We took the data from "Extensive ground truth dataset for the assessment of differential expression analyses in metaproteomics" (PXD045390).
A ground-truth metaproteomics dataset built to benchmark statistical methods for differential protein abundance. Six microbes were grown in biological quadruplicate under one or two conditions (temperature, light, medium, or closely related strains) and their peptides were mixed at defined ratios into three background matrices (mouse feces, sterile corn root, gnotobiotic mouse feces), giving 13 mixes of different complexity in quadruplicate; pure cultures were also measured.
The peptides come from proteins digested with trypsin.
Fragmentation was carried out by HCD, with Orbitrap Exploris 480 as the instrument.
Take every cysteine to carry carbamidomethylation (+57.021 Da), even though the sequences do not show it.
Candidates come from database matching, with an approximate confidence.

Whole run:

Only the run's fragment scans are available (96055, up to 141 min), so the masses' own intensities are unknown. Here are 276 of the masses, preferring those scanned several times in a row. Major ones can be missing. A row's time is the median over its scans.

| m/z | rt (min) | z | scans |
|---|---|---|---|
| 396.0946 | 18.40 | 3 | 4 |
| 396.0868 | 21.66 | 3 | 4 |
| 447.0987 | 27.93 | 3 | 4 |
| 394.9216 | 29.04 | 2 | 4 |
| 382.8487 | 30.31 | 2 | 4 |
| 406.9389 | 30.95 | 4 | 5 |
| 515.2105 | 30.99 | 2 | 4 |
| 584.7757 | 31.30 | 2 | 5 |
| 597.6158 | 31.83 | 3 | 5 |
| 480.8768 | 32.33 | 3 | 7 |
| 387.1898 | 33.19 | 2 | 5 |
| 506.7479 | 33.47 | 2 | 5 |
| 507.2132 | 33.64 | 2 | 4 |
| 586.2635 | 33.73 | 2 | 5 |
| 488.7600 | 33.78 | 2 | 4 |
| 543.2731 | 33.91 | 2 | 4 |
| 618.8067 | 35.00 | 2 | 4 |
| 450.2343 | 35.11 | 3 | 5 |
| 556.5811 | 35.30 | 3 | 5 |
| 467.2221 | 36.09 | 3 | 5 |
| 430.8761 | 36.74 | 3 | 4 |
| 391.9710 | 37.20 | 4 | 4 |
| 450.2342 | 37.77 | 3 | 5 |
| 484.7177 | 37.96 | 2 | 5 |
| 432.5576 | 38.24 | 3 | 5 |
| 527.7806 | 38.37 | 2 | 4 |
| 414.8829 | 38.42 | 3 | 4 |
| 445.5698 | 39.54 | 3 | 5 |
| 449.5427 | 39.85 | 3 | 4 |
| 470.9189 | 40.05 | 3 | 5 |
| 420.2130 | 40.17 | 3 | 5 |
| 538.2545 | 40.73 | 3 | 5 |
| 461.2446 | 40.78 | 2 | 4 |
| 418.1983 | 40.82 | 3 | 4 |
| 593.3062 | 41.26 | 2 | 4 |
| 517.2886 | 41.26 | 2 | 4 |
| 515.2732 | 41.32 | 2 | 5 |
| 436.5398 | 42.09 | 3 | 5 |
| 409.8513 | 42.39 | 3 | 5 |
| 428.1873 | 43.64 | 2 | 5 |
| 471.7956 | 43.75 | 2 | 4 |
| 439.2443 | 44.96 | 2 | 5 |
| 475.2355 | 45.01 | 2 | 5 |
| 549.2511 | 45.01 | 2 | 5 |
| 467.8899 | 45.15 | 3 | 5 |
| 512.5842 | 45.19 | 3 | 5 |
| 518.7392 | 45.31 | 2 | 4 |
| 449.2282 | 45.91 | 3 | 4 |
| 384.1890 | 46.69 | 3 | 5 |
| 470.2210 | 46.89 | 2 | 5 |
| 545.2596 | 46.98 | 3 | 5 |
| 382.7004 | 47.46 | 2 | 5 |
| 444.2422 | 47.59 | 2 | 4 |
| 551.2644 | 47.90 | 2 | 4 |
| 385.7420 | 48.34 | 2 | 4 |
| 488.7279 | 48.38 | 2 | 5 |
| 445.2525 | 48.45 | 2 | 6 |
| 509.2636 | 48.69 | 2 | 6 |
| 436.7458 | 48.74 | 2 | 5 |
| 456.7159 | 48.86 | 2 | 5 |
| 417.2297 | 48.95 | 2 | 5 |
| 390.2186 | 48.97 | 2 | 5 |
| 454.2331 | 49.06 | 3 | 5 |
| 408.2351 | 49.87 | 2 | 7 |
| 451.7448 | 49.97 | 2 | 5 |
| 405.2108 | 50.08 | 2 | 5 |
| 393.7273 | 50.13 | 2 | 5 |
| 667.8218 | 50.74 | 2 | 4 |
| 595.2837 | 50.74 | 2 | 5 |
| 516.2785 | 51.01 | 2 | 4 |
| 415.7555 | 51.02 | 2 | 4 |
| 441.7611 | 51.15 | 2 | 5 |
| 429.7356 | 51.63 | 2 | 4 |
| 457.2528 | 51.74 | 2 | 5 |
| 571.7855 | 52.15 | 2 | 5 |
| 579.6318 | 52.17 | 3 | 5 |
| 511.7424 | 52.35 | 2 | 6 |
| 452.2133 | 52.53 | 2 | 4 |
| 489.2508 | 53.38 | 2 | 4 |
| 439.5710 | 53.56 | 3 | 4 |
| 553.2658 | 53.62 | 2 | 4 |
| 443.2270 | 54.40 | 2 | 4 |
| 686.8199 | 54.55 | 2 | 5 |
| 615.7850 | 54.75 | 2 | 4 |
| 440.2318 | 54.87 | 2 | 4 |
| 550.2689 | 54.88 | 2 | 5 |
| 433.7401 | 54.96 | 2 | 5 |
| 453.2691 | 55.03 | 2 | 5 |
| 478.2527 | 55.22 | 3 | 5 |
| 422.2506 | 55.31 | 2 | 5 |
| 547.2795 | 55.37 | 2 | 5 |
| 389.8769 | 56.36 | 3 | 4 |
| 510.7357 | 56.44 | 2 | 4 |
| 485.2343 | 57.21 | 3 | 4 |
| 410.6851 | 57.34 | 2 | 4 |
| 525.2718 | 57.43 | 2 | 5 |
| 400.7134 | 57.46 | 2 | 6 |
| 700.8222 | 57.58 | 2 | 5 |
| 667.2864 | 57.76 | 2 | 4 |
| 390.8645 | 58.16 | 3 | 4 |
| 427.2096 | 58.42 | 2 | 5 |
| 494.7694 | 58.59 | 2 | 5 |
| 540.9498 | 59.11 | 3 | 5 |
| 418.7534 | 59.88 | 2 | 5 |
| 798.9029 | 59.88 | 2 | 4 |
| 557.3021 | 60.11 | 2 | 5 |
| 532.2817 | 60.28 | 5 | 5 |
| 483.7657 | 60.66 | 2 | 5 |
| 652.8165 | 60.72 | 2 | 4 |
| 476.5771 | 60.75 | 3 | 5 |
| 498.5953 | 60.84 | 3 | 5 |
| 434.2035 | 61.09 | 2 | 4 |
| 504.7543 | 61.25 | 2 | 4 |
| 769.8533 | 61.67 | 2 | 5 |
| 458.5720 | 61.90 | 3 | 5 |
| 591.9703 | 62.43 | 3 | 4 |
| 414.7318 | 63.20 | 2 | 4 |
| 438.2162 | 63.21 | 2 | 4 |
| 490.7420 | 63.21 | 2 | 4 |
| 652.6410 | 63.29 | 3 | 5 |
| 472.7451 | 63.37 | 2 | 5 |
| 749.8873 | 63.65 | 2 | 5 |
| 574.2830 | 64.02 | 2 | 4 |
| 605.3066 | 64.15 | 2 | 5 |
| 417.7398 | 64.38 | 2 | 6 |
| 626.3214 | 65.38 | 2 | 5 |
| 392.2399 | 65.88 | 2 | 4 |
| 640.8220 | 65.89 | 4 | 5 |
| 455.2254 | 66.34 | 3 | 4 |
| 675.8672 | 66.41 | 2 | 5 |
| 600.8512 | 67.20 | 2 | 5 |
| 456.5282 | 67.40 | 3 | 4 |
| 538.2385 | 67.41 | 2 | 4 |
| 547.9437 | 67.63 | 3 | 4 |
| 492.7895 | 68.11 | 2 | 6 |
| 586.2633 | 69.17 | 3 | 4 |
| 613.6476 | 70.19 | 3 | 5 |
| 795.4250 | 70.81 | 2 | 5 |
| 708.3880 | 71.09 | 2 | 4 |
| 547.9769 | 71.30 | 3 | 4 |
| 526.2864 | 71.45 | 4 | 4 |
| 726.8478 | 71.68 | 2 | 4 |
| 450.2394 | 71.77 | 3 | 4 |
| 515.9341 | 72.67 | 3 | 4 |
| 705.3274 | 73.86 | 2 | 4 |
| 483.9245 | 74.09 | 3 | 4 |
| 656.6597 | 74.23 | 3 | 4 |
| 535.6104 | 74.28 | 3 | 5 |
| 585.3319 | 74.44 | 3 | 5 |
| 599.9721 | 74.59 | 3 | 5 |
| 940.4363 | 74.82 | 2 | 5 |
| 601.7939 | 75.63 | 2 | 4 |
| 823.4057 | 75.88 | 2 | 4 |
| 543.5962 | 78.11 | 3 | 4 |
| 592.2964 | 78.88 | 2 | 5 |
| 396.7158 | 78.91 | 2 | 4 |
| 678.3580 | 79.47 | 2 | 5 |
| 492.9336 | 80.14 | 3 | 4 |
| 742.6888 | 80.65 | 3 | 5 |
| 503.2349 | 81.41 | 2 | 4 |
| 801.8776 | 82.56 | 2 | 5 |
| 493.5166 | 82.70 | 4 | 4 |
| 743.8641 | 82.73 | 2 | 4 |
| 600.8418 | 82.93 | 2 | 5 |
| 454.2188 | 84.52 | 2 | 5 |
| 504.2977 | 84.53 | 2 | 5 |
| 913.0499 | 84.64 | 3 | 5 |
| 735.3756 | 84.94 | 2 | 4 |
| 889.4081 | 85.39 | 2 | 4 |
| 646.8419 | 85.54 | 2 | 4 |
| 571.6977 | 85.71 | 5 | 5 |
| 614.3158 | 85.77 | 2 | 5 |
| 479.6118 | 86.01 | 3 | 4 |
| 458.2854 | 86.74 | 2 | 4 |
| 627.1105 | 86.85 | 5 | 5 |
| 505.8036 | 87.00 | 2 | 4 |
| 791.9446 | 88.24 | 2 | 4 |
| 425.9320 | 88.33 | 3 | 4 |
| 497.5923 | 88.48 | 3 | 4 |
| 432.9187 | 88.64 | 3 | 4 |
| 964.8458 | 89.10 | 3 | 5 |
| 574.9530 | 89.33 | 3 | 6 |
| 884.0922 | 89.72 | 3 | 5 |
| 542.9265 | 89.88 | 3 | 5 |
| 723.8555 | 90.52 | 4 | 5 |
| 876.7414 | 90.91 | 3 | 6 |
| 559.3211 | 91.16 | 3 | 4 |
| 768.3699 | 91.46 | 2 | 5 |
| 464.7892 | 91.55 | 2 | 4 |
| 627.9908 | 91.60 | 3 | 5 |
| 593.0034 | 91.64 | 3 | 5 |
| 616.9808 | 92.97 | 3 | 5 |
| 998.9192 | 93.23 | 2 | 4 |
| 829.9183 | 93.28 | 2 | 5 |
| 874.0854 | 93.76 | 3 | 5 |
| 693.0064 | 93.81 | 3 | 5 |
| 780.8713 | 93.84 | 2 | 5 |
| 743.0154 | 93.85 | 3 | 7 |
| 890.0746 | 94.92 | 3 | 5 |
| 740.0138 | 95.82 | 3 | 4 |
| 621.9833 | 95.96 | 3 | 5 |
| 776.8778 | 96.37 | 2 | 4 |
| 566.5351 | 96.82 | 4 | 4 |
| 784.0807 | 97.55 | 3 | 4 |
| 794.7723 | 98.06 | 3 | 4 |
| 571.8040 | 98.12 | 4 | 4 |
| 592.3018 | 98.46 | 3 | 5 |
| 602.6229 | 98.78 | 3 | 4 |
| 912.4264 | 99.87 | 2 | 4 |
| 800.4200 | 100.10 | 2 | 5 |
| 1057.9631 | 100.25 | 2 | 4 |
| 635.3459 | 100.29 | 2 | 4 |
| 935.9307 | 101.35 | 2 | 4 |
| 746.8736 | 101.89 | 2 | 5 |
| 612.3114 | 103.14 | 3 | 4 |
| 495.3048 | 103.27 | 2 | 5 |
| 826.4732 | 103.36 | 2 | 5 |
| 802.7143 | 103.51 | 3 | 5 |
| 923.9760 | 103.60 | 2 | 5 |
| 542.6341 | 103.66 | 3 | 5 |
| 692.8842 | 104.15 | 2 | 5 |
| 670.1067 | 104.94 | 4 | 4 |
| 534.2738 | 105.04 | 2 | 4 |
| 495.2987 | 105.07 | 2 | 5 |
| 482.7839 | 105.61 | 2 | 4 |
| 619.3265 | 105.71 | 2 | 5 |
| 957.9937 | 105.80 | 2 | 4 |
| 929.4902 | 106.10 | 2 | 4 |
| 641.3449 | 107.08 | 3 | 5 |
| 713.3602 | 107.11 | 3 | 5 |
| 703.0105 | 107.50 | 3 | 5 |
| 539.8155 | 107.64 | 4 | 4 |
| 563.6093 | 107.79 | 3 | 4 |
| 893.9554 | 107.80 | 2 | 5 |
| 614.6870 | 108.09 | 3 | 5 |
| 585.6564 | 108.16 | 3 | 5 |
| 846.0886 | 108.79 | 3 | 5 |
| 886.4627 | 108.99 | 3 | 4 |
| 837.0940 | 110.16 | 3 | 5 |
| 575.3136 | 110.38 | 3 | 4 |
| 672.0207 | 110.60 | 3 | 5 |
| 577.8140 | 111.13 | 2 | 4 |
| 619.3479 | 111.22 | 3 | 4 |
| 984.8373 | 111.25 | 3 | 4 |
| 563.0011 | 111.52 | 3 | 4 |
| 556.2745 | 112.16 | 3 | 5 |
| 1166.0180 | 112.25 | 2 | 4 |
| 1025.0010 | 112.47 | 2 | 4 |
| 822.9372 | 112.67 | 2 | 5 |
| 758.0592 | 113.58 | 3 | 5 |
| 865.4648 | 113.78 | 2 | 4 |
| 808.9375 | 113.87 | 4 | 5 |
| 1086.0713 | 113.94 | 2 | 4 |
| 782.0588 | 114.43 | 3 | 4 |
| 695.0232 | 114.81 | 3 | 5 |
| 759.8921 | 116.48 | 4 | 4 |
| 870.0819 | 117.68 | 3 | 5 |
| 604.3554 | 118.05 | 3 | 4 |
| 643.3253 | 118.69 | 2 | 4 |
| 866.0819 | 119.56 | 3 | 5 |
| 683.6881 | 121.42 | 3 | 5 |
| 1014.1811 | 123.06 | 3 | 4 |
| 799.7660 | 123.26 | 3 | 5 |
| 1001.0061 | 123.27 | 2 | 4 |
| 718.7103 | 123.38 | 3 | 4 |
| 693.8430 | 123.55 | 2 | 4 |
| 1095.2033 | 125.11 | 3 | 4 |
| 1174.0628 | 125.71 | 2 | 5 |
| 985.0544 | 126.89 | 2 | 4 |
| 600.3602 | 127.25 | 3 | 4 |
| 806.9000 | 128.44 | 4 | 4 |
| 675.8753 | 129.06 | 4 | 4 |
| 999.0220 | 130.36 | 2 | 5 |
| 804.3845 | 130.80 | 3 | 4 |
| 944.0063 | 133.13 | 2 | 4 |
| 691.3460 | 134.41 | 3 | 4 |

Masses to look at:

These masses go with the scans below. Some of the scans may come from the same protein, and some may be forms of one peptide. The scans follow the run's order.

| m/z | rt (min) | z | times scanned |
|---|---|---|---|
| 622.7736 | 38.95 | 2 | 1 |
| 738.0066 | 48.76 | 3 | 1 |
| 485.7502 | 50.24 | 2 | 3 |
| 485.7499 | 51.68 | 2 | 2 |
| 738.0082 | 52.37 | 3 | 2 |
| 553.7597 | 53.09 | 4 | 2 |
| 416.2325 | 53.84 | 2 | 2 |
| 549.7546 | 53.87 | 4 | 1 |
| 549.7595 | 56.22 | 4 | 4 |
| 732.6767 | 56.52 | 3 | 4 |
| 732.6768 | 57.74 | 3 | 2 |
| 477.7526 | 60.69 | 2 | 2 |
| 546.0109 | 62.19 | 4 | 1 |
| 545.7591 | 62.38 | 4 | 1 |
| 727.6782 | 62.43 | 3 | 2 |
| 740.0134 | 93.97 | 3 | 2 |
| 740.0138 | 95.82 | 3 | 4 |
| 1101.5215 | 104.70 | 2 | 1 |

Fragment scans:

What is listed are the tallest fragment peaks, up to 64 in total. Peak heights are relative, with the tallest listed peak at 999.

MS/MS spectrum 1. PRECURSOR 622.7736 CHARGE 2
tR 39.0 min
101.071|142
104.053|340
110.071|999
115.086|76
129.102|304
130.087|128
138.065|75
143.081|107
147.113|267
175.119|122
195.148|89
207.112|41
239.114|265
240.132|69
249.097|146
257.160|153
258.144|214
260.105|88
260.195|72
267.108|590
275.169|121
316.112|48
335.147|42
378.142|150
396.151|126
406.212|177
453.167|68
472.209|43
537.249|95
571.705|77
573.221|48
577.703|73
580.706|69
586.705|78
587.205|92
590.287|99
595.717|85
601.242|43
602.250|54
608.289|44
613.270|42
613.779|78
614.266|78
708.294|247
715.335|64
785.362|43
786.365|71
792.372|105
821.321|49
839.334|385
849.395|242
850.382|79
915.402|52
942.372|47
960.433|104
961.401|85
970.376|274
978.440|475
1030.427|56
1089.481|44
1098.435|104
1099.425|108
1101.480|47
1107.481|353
Rank 1: HEEGPSAMMQK
Probability correct: 99%
Protein: Small ribosomal subunit protein bS6 (rpsF, Q1MJ10, Rhizobium johnstonii)
Matched peaks:
110.071,H immonium
267.108,b2
978.440,y9
839.334,b8
1107.481,y10
104.053,M immonium
129.102,y1-H2O
970.376,b9
147.113,y1
239.114,a2
708.294,b7
849.395,y8
258.144,y2-NH3
406.212,y3
257.160,y2-H2O
378.142,b3-H2O
249.097,b2-H2O
101.071,Q immonium
130.087,y1-NH3
396.151,b3
275.169,y2
792.372,y7
960.433,y9-H2O
1098.435,b10
537.249,y4
260.105,internal MQ
961.401,y9-NH3
821.321,b8-H2O
316.112,internal EEG
608.289,y5

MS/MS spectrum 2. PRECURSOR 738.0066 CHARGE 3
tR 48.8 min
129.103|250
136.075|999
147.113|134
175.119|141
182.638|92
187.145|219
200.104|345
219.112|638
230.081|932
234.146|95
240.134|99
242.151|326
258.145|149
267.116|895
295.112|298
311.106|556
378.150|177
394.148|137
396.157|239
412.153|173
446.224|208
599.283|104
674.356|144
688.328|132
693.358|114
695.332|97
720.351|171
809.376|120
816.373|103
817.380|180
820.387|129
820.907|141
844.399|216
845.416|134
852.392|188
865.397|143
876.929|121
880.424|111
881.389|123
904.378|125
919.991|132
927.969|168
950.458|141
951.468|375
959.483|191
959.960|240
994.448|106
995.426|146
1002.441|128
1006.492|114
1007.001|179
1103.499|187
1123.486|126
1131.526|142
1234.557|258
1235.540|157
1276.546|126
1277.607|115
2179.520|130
Rank 1: YM[Oxidation]TIAVEKHEEGPSAM[Oxidation]MQK
Probability correct: 50%
Other contenders: YM[Oxidation]TIAVEKHEEGPSAMM[Oxidation]QK - 40%
Protein: Small ribosomal subunit protein bS6 (rpsF, Q1MJ10, Rhizobium johnstonii)
Matched peaks for the leading candidate:
136.075,Y immonium
311.106,b2
951.468,y17^2+
129.103,y1-H2O
396.157,internal HEE
844.399,y15^2+
412.153,b3
258.145,y2-NH3
865.397,y8
394.148,b3-H2O
147.113,y1
1123.486,y10
994.448,y9
695.332,b6

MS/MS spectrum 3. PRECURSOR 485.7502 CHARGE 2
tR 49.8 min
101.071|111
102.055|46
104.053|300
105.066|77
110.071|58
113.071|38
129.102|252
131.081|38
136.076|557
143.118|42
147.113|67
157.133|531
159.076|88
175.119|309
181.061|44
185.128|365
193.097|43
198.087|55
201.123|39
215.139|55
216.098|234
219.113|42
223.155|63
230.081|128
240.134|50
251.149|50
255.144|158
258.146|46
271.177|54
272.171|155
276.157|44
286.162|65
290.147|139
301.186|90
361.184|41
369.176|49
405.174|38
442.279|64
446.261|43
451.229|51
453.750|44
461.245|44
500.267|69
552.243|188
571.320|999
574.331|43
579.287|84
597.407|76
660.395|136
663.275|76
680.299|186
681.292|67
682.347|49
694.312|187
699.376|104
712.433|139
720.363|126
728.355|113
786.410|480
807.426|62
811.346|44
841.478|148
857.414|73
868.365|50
Rank 1: YM[Oxidation]TIAVEK
Probability correct: 99%
Protein: Small ribosomal subunit protein bS6 (rpsF, Q1MJ10, Rhizobium johnstonii)
Matched peaks:
136.076,Y immonium
104.053,M immonium
129.102,y1-H2O
660.395,y6
147.113,y1
807.426,y7
102.055,E immonium
258.146,y2-H2O
453.750,precursor-CH4SO^2+
276.157,y2
446.261,y4
Probable co-eluting peptide: TGMQFDDR [z=2] - b2 159.076, y1 175.119, y2 290.147, y3 405.174, y4 552.243, y5 680.299, y7 868.365

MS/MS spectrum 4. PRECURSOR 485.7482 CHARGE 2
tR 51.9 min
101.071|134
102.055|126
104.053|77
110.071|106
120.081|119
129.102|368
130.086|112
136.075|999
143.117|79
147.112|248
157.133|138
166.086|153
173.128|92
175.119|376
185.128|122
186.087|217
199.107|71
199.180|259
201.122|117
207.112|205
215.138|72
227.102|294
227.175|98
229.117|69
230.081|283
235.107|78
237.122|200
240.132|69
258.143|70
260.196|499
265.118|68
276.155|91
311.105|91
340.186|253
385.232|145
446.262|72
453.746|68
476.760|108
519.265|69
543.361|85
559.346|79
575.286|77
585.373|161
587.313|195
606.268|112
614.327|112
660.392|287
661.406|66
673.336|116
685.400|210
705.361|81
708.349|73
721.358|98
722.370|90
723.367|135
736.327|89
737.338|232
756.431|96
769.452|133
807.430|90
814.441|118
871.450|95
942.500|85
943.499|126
The same precursor as scan 3, but 2 min later. Recurring here: that scan's y1, y2, y4, y6 and y7.
Rank 1: YM[Oxidation]TIAVEK
Probability correct: 99%
Protein: Small ribosomal subunit protein bS6 (rpsF, Q1MJ10, Rhizobium johnstonii)
Matched peaks:
136.075,Y immonium
129.102,y1-H2O
660.392,y6
147.112,y1
102.055,E immonium
130.086,y1-NH3
276.155,y2
311.105,b2
807.430,y7
559.346,y5
104.053,M immonium
446.262,y4
258.143,y2-H2O
453.746,precursor-CH4SO^2+

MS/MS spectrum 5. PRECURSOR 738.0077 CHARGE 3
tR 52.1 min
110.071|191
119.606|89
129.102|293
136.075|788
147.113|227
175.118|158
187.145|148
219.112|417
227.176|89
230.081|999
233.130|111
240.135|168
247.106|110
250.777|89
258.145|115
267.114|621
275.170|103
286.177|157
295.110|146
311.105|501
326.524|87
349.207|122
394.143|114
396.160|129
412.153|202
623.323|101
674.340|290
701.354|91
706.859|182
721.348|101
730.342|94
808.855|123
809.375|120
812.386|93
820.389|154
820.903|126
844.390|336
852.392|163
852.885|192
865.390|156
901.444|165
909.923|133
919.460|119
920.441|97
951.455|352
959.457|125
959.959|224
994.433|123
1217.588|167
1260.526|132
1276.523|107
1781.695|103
Rank 1: YM[Oxidation]TIAVEKHEEGPSAM[Oxidation]MQK
Probability correct: 50%
Other contenders: YM[Oxidation]TIAVEKHEEGPSAMM[Oxidation]QK - 40%
Protein: Small ribosomal subunit protein bS6 (rpsF, Q1MJ10, Rhizobium johnstonii)
Matched peaks for the leading candidate:
136.075,Y immonium
311.105,b2
951.455,y17^2+
844.390,y15^2+
129.102,y1-H2O
147.113,y1
412.153,b3
110.071,H immonium
286.177,internal TIA
865.390,y8
1260.526,y11
994.433,y9
919.460,y17-CH4SO^2+
258.145,y2-NH3
394.143,b3-H2O
247.106,b2-CH4SO
275.170,y2
812.386,y15-CH4SO^2+

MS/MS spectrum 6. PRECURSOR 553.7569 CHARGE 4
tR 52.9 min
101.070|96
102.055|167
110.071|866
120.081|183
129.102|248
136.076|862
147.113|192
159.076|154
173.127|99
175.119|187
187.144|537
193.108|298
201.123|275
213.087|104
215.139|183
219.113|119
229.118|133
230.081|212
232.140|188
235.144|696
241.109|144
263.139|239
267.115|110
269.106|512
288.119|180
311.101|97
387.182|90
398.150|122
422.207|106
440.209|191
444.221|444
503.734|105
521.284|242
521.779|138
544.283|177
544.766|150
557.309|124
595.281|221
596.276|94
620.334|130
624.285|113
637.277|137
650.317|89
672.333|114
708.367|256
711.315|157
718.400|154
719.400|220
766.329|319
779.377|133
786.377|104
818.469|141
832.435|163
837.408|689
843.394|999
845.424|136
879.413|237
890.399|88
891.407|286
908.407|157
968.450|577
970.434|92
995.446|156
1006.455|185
Rank 1: YM[Oxidation]TIAVEKHEEGPSAMM[Oxidation]QK
Probability correct: 85%
Other contenders: another sequence or form - 15%
Protein: Small ribosomal subunit protein bS6 (rpsF, Q1MJ10, Rhizobium johnstonii)
Matched peaks:
110.071,H immonium
136.076,Y immonium
129.102,y1-H2O
147.113,y1
102.055,E immonium
711.315,y6
624.285,y5
422.207,y3
101.070,Q immonium
596.276,b5

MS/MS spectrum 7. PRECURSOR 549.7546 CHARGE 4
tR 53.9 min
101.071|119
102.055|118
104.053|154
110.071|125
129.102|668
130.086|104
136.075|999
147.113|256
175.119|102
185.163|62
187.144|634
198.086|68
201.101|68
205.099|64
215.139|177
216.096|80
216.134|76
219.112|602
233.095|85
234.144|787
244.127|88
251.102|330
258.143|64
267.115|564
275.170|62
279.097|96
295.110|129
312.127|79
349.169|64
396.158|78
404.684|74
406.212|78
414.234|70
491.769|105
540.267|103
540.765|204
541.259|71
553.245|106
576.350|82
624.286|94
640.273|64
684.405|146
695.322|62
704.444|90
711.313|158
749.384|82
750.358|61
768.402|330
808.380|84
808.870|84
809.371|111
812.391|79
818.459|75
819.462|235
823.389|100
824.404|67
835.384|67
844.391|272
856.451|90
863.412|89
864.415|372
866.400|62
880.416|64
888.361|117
Compared with scan 6, the neutral mass is about 16.01 Da lighter. Recurring here: that scan's y1, y5 and y6.
Rank 1: YMTIAVEKHEEGPSAM[Oxidation]MQK
Probability correct: 75%
Other contenders: YMTIAVEKHEEGPSAMM[Oxidation]QK - 10%
Protein: Small ribosomal subunit protein bS6 (rpsF, Q1MJ10, Rhizobium johnstonii)
Matched peaks for the leading candidate:
136.075,Y immonium
129.102,y1-H2O
267.115,a2
844.391,y15^2+
147.113,y1
711.313,y6
104.053,M immonium
295.110,b2
110.071,H immonium
101.071,Q immonium
102.055,E immonium
809.371,y14^2+ isotope
553.245,y4
130.086,y1-NH3
624.286,y5
808.380,b7
808.870,y14^2+
812.391,y15-CH4SO^2+
406.212,y3
396.158,b3
404.684,y7^2+
835.384,y15-H2O^2+
258.143,y2-NH3
275.170,y2

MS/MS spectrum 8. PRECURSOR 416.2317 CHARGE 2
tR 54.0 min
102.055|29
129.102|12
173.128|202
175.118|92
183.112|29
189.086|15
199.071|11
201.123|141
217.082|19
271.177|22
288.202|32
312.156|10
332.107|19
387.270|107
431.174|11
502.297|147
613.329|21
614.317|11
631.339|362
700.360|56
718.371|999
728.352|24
Rank 1: ISEDVLR
Probability correct: 99%
Protein: Small ribosomal subunit protein bS6 (rpsF, Q1MJ10, Rhizobium johnstonii)
Matched peaks:
718.371,y6
631.339,y5
173.128,a2
502.297,y4
201.123,b2
387.270,y3
175.118,y1
700.360,y6-H2O
288.202,y2
102.055,E immonium
183.112,b2-H2O
271.177,y2-NH3
613.329,y5-H2O
217.082,internal SE
332.107,internal SED
189.086,internal SE-CO
614.317,y5-NH3
199.071,internal SE-H2O
431.174,internal SEDV
312.156,b3-H2O

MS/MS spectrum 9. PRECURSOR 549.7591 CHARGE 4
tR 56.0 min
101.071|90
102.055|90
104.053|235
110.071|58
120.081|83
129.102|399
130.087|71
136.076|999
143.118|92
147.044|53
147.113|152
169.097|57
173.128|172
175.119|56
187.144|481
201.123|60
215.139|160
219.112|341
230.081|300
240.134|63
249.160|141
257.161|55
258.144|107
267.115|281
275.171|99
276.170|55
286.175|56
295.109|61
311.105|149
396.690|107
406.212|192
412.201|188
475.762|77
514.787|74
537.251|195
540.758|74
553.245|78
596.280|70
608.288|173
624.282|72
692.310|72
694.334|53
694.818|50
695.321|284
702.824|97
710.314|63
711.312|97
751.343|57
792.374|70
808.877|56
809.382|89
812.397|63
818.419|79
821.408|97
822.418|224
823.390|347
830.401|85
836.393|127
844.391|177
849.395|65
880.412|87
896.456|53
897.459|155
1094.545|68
Compared with scan 6, the neutral mass is about 15.99 Da lighter. The peaks in common include that scan's y1. Shifted by that mass: scan 6's y3 to 406.212, y5 to 608.288, y6 to 695.321.
Rank 1: YM[Oxidation]TIAVEKHEEGPSAMMQK
Probability correct: 99%
Protein: Small ribosomal subunit protein bS6 (rpsF, Q1MJ10, Rhizobium johnstonii)
Matched peaks:
136.076,Y immonium
129.102,y1-H2O
695.321,y6
104.053,M immonium
537.251,y4
406.212,y3
608.288,y5
147.113,y1
311.105,b2
836.393,y15^2+
258.144,y2-NH3
396.690,y7^2+
275.171,y2
702.824,b12^2+
101.071,Q immonium
102.055,E immonium
130.087,y1-NH3
792.374,y7
849.395,y8
110.071,H immonium
286.175,internal TIA
257.161,y2-H2O

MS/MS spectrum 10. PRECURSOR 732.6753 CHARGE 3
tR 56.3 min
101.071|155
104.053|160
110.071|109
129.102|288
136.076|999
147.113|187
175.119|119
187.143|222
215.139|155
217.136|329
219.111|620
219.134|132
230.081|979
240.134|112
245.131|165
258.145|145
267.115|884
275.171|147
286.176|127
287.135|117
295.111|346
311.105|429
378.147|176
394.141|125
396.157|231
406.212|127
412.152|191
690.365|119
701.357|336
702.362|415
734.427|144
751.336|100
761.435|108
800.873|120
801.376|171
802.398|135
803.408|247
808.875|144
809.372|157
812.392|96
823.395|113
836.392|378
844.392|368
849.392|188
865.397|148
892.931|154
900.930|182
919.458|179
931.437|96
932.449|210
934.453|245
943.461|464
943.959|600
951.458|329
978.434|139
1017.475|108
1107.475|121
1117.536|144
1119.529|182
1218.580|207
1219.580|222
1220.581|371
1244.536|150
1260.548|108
Same neutral mass as scan 9, in a different charge state and at about the same time. Recurring here: that scan's b2, y1, y2, y3, y8 and y15^2+.
Rank 1: YM[Oxidation]TIAVEKHEEGPSAMMQK
Probability correct: 99%
Protein: Small ribosomal subunit protein bS6 (rpsF, Q1MJ10, Rhizobium johnstonii)
Matched peaks:
136.076,Y immonium
943.959,y17^2+ isotope
943.461,y17^2+
311.105,b2
836.392,y15^2+
129.102,y1-H2O
1219.580,b10 isotope
1218.580,b10
412.152,b3
849.392,y8
147.113,y1
801.376,y14^2+ isotope
104.053,M immonium
101.071,Q immonium
892.931,y16^2+
1244.536,y11
275.171,y2
258.145,y2-NH3
978.434,y9
286.176,internal TIA
406.212,y3
394.141,b3-H2O
1107.475,y10
800.873,y14^2+
110.071,H immonium
751.336,y13^2+

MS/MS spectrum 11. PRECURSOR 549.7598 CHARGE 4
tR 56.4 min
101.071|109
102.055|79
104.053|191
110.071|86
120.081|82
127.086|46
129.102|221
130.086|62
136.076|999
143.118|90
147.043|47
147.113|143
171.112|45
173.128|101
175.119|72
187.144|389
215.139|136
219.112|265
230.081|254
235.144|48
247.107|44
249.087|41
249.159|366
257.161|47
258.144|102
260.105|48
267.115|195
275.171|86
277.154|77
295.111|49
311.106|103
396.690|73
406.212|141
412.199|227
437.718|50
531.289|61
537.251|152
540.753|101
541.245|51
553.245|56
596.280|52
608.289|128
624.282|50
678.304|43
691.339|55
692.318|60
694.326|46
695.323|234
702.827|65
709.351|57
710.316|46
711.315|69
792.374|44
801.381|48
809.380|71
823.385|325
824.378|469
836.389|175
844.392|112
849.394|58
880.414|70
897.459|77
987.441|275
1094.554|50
Same precursor as scan 9 and at about the same time. The peaks in common include that scan's y3, y4, y5, y6, y7, y7^2+, y8 and y15^2+.
Rank 1: YM[Oxidation]TIAVEKHEEGPSAMMQK
Probability correct: 99%
Protein: Small ribosomal subunit protein bS6 (rpsF, Q1MJ10, Rhizobium johnstonii)
Matched peaks:
136.076,Y immonium
824.378,b7
187.144,internal TI-CO
695.323,y6
129.102,y1-H2O
104.053,M immonium
836.389,y15^2+
537.251,y4
147.113,y1
406.212,y3
215.139,internal TI
608.289,y5
101.071,Q immonium
311.106,b2
258.144,y2-NH3
143.118,internal AV-CO
275.171,y2
110.071,H immonium
102.055,E immonium
396.690,y7^2+
702.827,b12^2+
130.086,y1-NH3
849.394,y8
596.280,b5
260.105,internal MQ
257.161,y2-H2O
171.112,internal AV
792.374,y7
247.107,b2-CH4SO

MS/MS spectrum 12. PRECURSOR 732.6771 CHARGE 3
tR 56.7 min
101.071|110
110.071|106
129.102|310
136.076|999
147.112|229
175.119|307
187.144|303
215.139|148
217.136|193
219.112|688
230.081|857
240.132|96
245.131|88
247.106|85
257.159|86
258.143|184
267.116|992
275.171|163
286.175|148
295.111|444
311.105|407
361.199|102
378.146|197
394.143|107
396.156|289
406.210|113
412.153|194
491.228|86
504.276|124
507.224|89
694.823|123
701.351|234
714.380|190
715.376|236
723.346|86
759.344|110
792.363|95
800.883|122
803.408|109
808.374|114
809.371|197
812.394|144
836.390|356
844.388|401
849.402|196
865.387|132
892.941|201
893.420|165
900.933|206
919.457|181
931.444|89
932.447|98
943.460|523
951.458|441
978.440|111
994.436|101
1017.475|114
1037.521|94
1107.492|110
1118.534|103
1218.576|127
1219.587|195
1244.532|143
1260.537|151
Rank 1: YM[Oxidation]TIAVEKHEEGPSAMMQK
Probability correct: 50%
Other contenders: YMTIAVEKHEEGPSAM[Oxidation]MQK - 45%
Protein: Small ribosomal subunit protein bS6 (rpsF, Q1MJ10, Rhizobium johnstonii)
Matched peaks for the leading candidate:
136.076,Y immonium
943.460,y17^2+
311.105,b2
836.390,y15^2+
129.102,y1-H2O
147.112,y1
892.941,y16^2+
849.402,y8
412.153,b3
258.143,y2-NH3
275.171,y2
286.175,internal TIA
1244.532,y11
1218.576,b10
800.883,y14^2+
406.210,y3
978.440,y9
1107.492,y10
101.071,Q immonium
394.143,b3-H2O
110.071,H immonium
792.363,y7
507.224,b4-H2O
257.159,y2-H2O
247.106,b2-CH4SO

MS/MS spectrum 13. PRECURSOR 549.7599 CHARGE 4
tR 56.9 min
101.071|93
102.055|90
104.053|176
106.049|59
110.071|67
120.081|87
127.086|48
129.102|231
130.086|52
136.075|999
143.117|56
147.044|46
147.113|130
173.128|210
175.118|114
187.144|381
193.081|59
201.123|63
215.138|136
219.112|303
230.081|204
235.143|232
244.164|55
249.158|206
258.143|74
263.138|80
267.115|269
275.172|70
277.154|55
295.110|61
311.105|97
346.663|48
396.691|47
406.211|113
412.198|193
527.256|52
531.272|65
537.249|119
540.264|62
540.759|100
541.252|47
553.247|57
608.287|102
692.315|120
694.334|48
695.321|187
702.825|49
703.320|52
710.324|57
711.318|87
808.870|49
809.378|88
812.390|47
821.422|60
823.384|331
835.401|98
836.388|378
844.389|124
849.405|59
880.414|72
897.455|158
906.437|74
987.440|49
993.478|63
Same precursor as scan 11 and at about the same time. Shared peaks include that scan's y2, y3, y4, y5, y6, y7^2+, y8 and y15^2+.
Rank 1: YM[Oxidation]TIAVEKHEEGPSAMMQK
Probability correct: 98%
Protein: Small ribosomal subunit protein bS6 (rpsF, Q1MJ10, Rhizobium johnstonii)
Matched peaks:
136.075,Y immonium
836.388,y15^2+
129.102,y1-H2O
695.321,y6
104.053,M immonium
147.113,y1
537.249,y4
406.211,y3
608.287,y5
311.105,b2
101.071,Q immonium
102.055,E immonium
258.143,y2-NH3
275.172,y2
110.071,H immonium
849.405,y8
703.320,b12^2+ isotope
130.086,y1-NH3
702.825,b12^2+
396.691,y7^2+

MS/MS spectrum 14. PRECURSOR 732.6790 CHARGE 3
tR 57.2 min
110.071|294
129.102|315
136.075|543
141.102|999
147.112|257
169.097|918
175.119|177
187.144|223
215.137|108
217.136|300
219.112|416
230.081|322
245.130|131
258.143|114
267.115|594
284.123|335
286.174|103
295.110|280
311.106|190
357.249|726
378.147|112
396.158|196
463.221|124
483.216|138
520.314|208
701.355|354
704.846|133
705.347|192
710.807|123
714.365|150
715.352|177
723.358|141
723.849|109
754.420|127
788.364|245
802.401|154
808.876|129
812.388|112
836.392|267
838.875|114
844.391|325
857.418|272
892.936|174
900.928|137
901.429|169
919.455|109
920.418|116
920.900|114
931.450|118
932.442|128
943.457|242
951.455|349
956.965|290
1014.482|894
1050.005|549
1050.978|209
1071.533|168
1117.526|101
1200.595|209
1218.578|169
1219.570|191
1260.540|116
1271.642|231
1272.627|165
Rank 1: YMTIAVEKHEEGPSAM[Oxidation]MQK
Probability correct: 45%
Other contenders: YMTIAVEKHEEGPSAMM[Oxidation]QK - 45%
Protein: Small ribosomal subunit protein bS6 (rpsF, Q1MJ10, Rhizobium johnstonii)
Matched peaks for the leading candidate:
267.115,a2
136.075,Y immonium
951.455,y17^2+
284.123,internal EGP
844.391,y15^2+
129.102,y1-H2O
110.071,H immonium
295.110,b2
147.112,y1
396.158,b3
901.429,y16^2+ isotope
900.928,y16^2+
808.876,y14^2+
1260.540,y11
258.143,y2-NH3
812.388,y15-CH4SO^2+
378.147,b3-H2O
919.455,b8-NH3
286.174,internal TIA

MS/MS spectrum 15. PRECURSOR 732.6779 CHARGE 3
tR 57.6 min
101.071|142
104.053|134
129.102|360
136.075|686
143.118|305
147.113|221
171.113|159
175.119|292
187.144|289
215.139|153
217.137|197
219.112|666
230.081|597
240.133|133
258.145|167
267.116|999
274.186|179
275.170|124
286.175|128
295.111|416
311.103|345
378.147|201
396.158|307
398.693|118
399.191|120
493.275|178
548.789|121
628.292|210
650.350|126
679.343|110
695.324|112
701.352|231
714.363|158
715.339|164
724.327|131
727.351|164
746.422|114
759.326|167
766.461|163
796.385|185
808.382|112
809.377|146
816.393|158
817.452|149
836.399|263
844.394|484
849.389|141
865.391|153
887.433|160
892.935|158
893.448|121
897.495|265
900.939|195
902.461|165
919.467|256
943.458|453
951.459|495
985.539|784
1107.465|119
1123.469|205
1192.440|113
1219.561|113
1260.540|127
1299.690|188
Rank 1: YMTIAVEKHEEGPSAM[Oxidation]MQK
Probability correct: 50%
Other contenders: YMTIAVEKHEEGPSAMM[Oxidation]QK - 45%
Protein: Small ribosomal subunit protein bS6 (rpsF, Q1MJ10, Rhizobium johnstonii)
Matched peaks for the leading candidate:
267.116,a2
136.075,Y immonium
951.459,y17^2+
844.394,y15^2+
295.111,b2
129.102,y1-H2O
396.158,b3
919.467,b8-NH3
147.113,y1
1123.469,y10
378.147,b3-H2O
900.939,y16^2+
258.145,y2-NH3
759.326,y13^2+
865.391,y8
101.071,Q immonium
104.053,M immonium
286.175,internal TIA
1260.540,y11
275.170,y2
808.382,b7
679.343,b6

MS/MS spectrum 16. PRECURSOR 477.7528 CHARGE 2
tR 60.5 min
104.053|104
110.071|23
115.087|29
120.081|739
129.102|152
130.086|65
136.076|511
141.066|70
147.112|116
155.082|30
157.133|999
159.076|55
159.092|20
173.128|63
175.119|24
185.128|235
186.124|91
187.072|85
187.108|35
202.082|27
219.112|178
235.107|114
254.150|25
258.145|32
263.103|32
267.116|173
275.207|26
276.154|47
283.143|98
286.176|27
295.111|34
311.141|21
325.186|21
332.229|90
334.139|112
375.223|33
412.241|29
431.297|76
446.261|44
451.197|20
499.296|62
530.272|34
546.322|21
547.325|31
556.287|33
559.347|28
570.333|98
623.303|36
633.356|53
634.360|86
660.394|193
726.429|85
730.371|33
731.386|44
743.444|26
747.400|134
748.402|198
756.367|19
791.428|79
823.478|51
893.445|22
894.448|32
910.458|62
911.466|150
Compared with scan 4, the neutral mass is about 15.99 Da lighter. Shared peaks include that scan's y1, y2, y4, y5 and y6. Shifted by that mass: that scan's b2 to 295.111, y7 to 791.428.
Rank 1: YMTIAVEK
Probability correct: 99%
Protein: Small ribosomal subunit protein bS6 (rpsF, Q1MJ10, Rhizobium johnstonii)
Matched peaks:
136.076,Y immonium
660.394,y6
267.116,a2
129.102,y1-H2O
147.112,y1
104.053,M immonium
791.428,y7
130.086,y1-NH3
276.154,y2
446.261,y4
295.111,b2
375.223,y3
258.145,y2-H2O
559.347,y5
286.176,internal TIA
Probable co-eluting peptide: AIADFYNSDVGKK [z=3] - b2 185.128, y2 275.207, y3 332.229, y4 431.297, y5 546.322, y6 633.356, y7 747.400, y8 910.458

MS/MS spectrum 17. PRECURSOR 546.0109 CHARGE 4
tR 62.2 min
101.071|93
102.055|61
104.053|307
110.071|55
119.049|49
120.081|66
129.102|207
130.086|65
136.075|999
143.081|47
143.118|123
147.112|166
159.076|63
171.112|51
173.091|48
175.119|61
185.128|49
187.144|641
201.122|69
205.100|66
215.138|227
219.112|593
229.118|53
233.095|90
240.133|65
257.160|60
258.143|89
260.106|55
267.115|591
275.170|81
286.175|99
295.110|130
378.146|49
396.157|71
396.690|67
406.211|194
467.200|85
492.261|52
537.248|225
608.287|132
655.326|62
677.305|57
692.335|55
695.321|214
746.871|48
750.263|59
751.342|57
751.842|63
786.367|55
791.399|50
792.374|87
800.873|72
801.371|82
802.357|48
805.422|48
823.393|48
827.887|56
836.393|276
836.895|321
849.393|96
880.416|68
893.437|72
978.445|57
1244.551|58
Rank 1: YMTIAVEKHEEGPSAMMQK isolated at M+1
Probability correct: 99%
Protein: Small ribosomal subunit protein bS6 (rpsF, Q1MJ10, Rhizobium johnstonii)
Matched peaks:
136.075,Y immonium
187.144,internal TI-CO
267.115,a2
836.895,y15^2+ isotope
104.053,M immonium
836.393,y15^2+
215.138,internal TI
537.248,y4
695.321,y6
129.102,y1-H2O
406.211,y3
147.112,y1
608.287,y5
295.110,b2
143.118,internal AV-CO
286.175,internal TIA
849.393,y8
101.071,Q immonium
233.095,internal MT
258.143,y2-NH3
792.374,y7
801.371,y14^2+ isotope
275.170,y2
800.873,y14^2+
396.157,b3
201.122,internal VE-CO
396.690,y7^2+
205.100,internal MT-CO
130.086,y1-NH3
751.842,y13^2+ isotope
159.076,internal SA
102.055,E immonium
257.160,y2-H2O
677.305,y6-H2O
751.342,y13^2+
978.445,y9
827.887,y15-NH3^2+
110.071,H immonium
260.106,internal MQ
229.118,internal VE
171.112,internal AV
185.128,internal IA
378.146,b3-H2O

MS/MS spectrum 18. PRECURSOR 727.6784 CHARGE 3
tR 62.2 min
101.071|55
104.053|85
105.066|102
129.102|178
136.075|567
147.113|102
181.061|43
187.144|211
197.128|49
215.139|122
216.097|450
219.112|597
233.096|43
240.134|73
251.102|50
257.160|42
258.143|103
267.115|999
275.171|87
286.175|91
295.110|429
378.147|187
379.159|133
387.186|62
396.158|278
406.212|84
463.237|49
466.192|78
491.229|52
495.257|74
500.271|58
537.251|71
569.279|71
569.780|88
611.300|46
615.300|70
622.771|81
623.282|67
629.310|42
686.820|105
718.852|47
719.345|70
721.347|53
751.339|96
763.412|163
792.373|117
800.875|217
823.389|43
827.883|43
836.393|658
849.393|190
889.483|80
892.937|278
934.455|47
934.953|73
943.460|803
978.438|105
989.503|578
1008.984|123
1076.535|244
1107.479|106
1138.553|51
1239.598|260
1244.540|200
Rank 1: YMTIAVEKHEEGPSAMMQK isolated at M+1
Probability correct: 99%
Protein: Small ribosomal subunit protein bS6 (rpsF, Q1MJ10, Rhizobium johnstonii)
Matched peaks:
267.115,a2
943.460,y17^2+
836.393,y15^2+
136.075,Y immonium
295.110,b2
396.158,b3
892.937,y16^2+
800.875,y14^2+
187.144,internal TI-CO
1244.540,y11
849.393,y8
378.147,b3-H2O
129.102,y1-H2O
1008.984,y18^2+
215.139,internal TI
792.373,y7
1107.479,y10
686.820,y12^2+
978.438,y9
258.143,y2-NH3
147.113,y1
751.339,y13^2+
286.175,internal TIA
275.171,y2
104.053,M immonium
406.212,y3
622.771,y11^2+
934.953,y17-NH3^2+
537.251,y4
101.071,Q immonium
491.229,b4-H2O
197.128,internal TI-H2O
934.455,y17-H2O^2+
233.096,internal MT
827.883,y15-NH3^2+
257.160,y2-H2O
629.310,y17^3+

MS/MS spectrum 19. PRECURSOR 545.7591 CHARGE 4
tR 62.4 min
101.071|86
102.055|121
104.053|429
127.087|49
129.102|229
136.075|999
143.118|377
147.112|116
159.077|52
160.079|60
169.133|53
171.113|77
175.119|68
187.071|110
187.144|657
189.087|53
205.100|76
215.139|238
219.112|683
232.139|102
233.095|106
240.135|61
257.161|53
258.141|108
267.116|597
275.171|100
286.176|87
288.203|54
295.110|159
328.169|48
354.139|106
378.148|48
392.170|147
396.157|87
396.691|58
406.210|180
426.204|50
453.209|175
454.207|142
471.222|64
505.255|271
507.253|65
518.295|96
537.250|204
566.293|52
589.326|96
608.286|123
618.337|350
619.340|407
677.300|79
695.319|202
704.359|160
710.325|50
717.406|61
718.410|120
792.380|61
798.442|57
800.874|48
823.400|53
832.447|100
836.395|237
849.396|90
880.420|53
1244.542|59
Relative to scan 10, this peptide measures about 16.00 Da lighter. Shared peaks include that scan's y1, y2, y3, y8, y11, y14^2+ and y15^2+. Moved by the same mass: scan 10's b2 to 295.110, b3 to 396.157.
Rank 1: YMTIAVEKHEEGPSAMMQK
Probability correct: 99%
Protein: Small ribosomal subunit protein bS6 (rpsF, Q1MJ10, Rhizobium johnstonii)
Matched peaks:
136.075,Y immonium
267.116,a2
104.053,M immonium
836.395,y15^2+
129.102,y1-H2O
537.250,y4
695.319,y6
406.210,y3
295.110,b2
608.286,y5
102.055,E immonium
147.112,y1
258.141,y2-NH3
275.171,y2
849.396,y8
286.176,internal TIA
396.157,b3
101.071,Q immonium
792.380,y7
1244.542,y11
396.691,y7^2+
257.161,y2-H2O
378.148,b3-H2O
800.874,y14^2+
Probable co-eluting peptide: EGANVLLCGR [z=2] - y1 175.119, b2 187.071, y2 232.139, y3 392.170, b5 471.222, y4 505.255, y5 618.337, y6 717.406

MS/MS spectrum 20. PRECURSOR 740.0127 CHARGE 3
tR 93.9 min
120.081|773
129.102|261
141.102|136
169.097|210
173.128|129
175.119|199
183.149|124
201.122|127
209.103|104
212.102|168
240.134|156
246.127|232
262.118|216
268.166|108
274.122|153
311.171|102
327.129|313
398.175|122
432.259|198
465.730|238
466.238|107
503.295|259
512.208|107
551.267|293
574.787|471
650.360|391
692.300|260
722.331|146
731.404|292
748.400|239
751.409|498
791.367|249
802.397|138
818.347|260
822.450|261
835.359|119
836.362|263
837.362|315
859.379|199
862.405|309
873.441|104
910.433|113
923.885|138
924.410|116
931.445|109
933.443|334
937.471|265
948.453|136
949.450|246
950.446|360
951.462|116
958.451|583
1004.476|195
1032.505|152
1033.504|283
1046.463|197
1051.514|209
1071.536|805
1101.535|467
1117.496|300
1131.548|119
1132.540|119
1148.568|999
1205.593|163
Rank 1: AHYALM[Oxidation]DIDAPAAAVQEMER
Probability correct: 99%
Protein: Small ribosomal subunit protein bS6 (rpsF, Q1MJ10, Rhizobium johnstonii)
Matched peaks:
1101.535,y10
933.443,y8
862.405,y7
1117.496,b10
551.267,y10^2+
692.300,y5
818.347,b7
791.367,y6
175.119,y1
1046.463,b9
1004.476,y9
240.134,internal APA
931.445,b8
209.103,b2
311.171,internal APAA
Probable co-eluting peptide: FNAGFAHNVIPNDATFAGTVR [z=3] - b2 262.118, y5 503.295, y6 650.360, y7 751.409, y8 822.450, b8 859.379, y9 937.471, b9 958.451, y10 1051.514, b10 1071.536, y11 1148.568

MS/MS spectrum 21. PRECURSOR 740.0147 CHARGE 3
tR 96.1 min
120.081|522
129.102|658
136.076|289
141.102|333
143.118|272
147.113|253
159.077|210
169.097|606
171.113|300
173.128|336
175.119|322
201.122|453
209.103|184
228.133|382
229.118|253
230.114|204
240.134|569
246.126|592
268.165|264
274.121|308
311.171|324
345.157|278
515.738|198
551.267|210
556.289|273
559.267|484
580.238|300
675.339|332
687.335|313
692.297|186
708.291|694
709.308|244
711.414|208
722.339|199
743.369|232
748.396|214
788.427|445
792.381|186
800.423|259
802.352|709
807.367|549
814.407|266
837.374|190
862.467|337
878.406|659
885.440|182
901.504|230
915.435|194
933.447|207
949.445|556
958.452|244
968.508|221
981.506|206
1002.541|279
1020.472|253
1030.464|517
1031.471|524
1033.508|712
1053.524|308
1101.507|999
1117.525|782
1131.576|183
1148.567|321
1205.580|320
Rank 1: AHYALMDIDAPAAAVQEM[Oxidation]ER
Probability correct: 99%
Protein: Small ribosomal subunit protein bS6 (rpsF, Q1MJ10, Rhizobium johnstonii)
Matched peaks:
1101.507,b10
1117.525,y10
802.352,b7
708.291,y5
878.406,y7
240.134,internal APA
949.445,y8
807.367,y6
1031.471,b9 isotope
1030.464,b9
559.267,y10^2+
311.171,internal APAA
175.119,y1
687.335,b6
1053.524,y10-CH4SO
580.238,y4
136.076,Y immonium
556.289,b5
814.407,y7-CH4SO
1020.472,y9
743.369,y6-CH4SO
515.738,b9^2+
915.435,b8
209.103,b2
885.440,y8-CH4SO

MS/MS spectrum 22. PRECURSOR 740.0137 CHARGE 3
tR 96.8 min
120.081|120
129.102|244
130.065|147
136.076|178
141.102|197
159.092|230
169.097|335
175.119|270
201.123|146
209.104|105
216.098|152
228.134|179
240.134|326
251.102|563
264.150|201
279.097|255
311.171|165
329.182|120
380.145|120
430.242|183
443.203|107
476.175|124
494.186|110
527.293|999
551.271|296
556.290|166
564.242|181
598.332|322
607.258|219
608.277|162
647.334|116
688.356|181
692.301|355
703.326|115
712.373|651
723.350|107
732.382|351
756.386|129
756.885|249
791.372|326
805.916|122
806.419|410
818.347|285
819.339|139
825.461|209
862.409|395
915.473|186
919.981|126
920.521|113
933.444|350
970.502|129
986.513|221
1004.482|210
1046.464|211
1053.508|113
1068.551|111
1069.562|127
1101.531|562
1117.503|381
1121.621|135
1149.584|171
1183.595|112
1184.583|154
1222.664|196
Same precursor as scan 20, but 3 min later. Recurring here: that scan's y1, y5, y6, y7, y8, y9, y10 and y10^2+.
Rank 1: AHYALM[Oxidation]DIDAPAAAVQEMER
Probability correct: 99%
Protein: Small ribosomal subunit protein bS6 (rpsF, Q1MJ10, Rhizobium johnstonii)
Matched peaks:
1101.531,y10
862.409,y7
1117.503,b10
692.301,y5
933.444,y8
240.134,internal APA
791.372,y6
551.271,y10^2+
818.347,b7
175.119,y1
1046.464,b9
1004.482,y9
564.242,y4
136.076,Y immonium
556.290,b5
311.171,internal APAA
703.326,b6
443.203,b4
209.104,b2
Probable co-eluting peptide: DYTNLVAEKDGWLNAPPGTR [z=3] - b2 279.097, b3 380.145, y4 430.242, b4 494.186, y5 527.293, y6 598.332, y7 712.373, y8 825.461, y10 1068.551

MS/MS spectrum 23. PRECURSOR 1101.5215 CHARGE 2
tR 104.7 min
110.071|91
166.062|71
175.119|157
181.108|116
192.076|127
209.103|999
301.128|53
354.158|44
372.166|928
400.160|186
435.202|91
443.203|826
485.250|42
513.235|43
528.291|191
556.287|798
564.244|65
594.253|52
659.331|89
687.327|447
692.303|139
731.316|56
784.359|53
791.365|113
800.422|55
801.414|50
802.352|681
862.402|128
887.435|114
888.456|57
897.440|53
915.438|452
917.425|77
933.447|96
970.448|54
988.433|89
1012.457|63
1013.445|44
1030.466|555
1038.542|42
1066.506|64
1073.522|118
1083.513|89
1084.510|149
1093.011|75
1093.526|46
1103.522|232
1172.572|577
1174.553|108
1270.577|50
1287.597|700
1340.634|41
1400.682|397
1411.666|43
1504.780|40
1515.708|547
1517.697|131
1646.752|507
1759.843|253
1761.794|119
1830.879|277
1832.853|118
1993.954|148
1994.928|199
Against scan 20, the neutral mass is about 15.99 Da lighter. Recurring here: scan 20's b2, y1, y5, y6, y7 and y8. Moved by the same mass: that scan's b7 to 802.352, b8 to 915.438, b9 to 1030.466.
Rank 1: AHYALMDIDAPAAAVQEMER
Probability correct: 99%
Protein: Small ribosomal subunit protein bS6 (rpsF, Q1MJ10, Rhizobium johnstonii)
Matched peaks:
209.103,b2
372.166,b3
443.203,b4
556.287,b5
1287.597,y12
802.352,b7
1172.572,y11
1030.466,b9
1515.708,y14
1646.752,y15
915.438,b8
687.327,b6
1400.682,y13
1830.879,y17
1759.843,y16
528.291,a5
175.119,y1
1084.510,y10-NH3
692.303,y5
862.402,y7
181.108,a2
791.365,y6
933.447,y8
435.202,y3
110.071,H immonium
659.331,a6
1093.011,precursor-NH3^2+
564.244,y4
1012.457,b9-H2O
301.128,internal HY
1270.577,y12-NH3
354.158,b3-H2O
1411.666,b14
485.250,internal HYAL
1340.634,b13

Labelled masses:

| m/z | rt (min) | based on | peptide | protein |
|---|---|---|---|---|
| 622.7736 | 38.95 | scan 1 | HEEGPSAMMQK | rpsF |
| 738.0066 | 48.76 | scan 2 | YM[Oxidation]TIAVEKHEEGPSAM[Oxidation]MQK (site uncertain) | rpsF |
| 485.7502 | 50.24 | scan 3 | YM[Oxidation]TIAVEK | rpsF |
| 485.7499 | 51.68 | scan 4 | YM[Oxidation]TIAVEK | rpsF |
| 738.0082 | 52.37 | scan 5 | YM[Oxidation]TIAVEKHEEGPSAM[Oxidation]MQK (site uncertain) | rpsF |
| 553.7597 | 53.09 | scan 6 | YM[Oxidation]TIAVEKHEEGPSAMM[Oxidation]QK | rpsF |
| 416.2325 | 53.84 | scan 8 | ISEDVLR | rpsF |
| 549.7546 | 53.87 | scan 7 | YMTIAVEKHEEGPSAM[Oxidation]MQK (site uncertain) | rpsF |
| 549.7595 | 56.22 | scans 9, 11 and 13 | YM[Oxidation]TIAVEKHEEGPSAMMQK | rpsF |
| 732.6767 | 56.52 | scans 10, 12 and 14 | YM[Oxidation]TIAVEKHEEGPSAMMQK | rpsF |
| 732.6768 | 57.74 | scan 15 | YMTIAVEKHEEGPSAM[Oxidation]MQK (site uncertain) | rpsF |
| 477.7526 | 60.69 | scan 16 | YMTIAVEK | rpsF |
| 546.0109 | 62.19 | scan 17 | YMTIAVEKHEEGPSAMMQK isolated at M+1 | rpsF |
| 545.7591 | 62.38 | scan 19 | YMTIAVEKHEEGPSAMMQK | rpsF |
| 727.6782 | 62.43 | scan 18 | YMTIAVEKHEEGPSAMMQK isolated at M+1 | rpsF |
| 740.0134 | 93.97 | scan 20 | AHYALM[Oxidation]DIDAPAAAVQEMER | rpsF |
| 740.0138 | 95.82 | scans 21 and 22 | AHYALM[Oxidation]DIDAPAAAVQEMER | rpsF |
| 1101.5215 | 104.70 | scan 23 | AHYALMDIDAPAAAVQEMER | rpsF |

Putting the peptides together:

- Scans 1, 2, 3, 4, 5, 6, 7, 8, 9, 10, 11, 12, 13, 14, 15, 16, 17, 18, 19, 20, 21, 22 and 23: 5 peptides of Small ribosomal subunit protein bS6 (rpsF, Q1MJ10, Rhizobium johnstonii). These scans cover residues 58-77 and 81-106 of its 155 residues.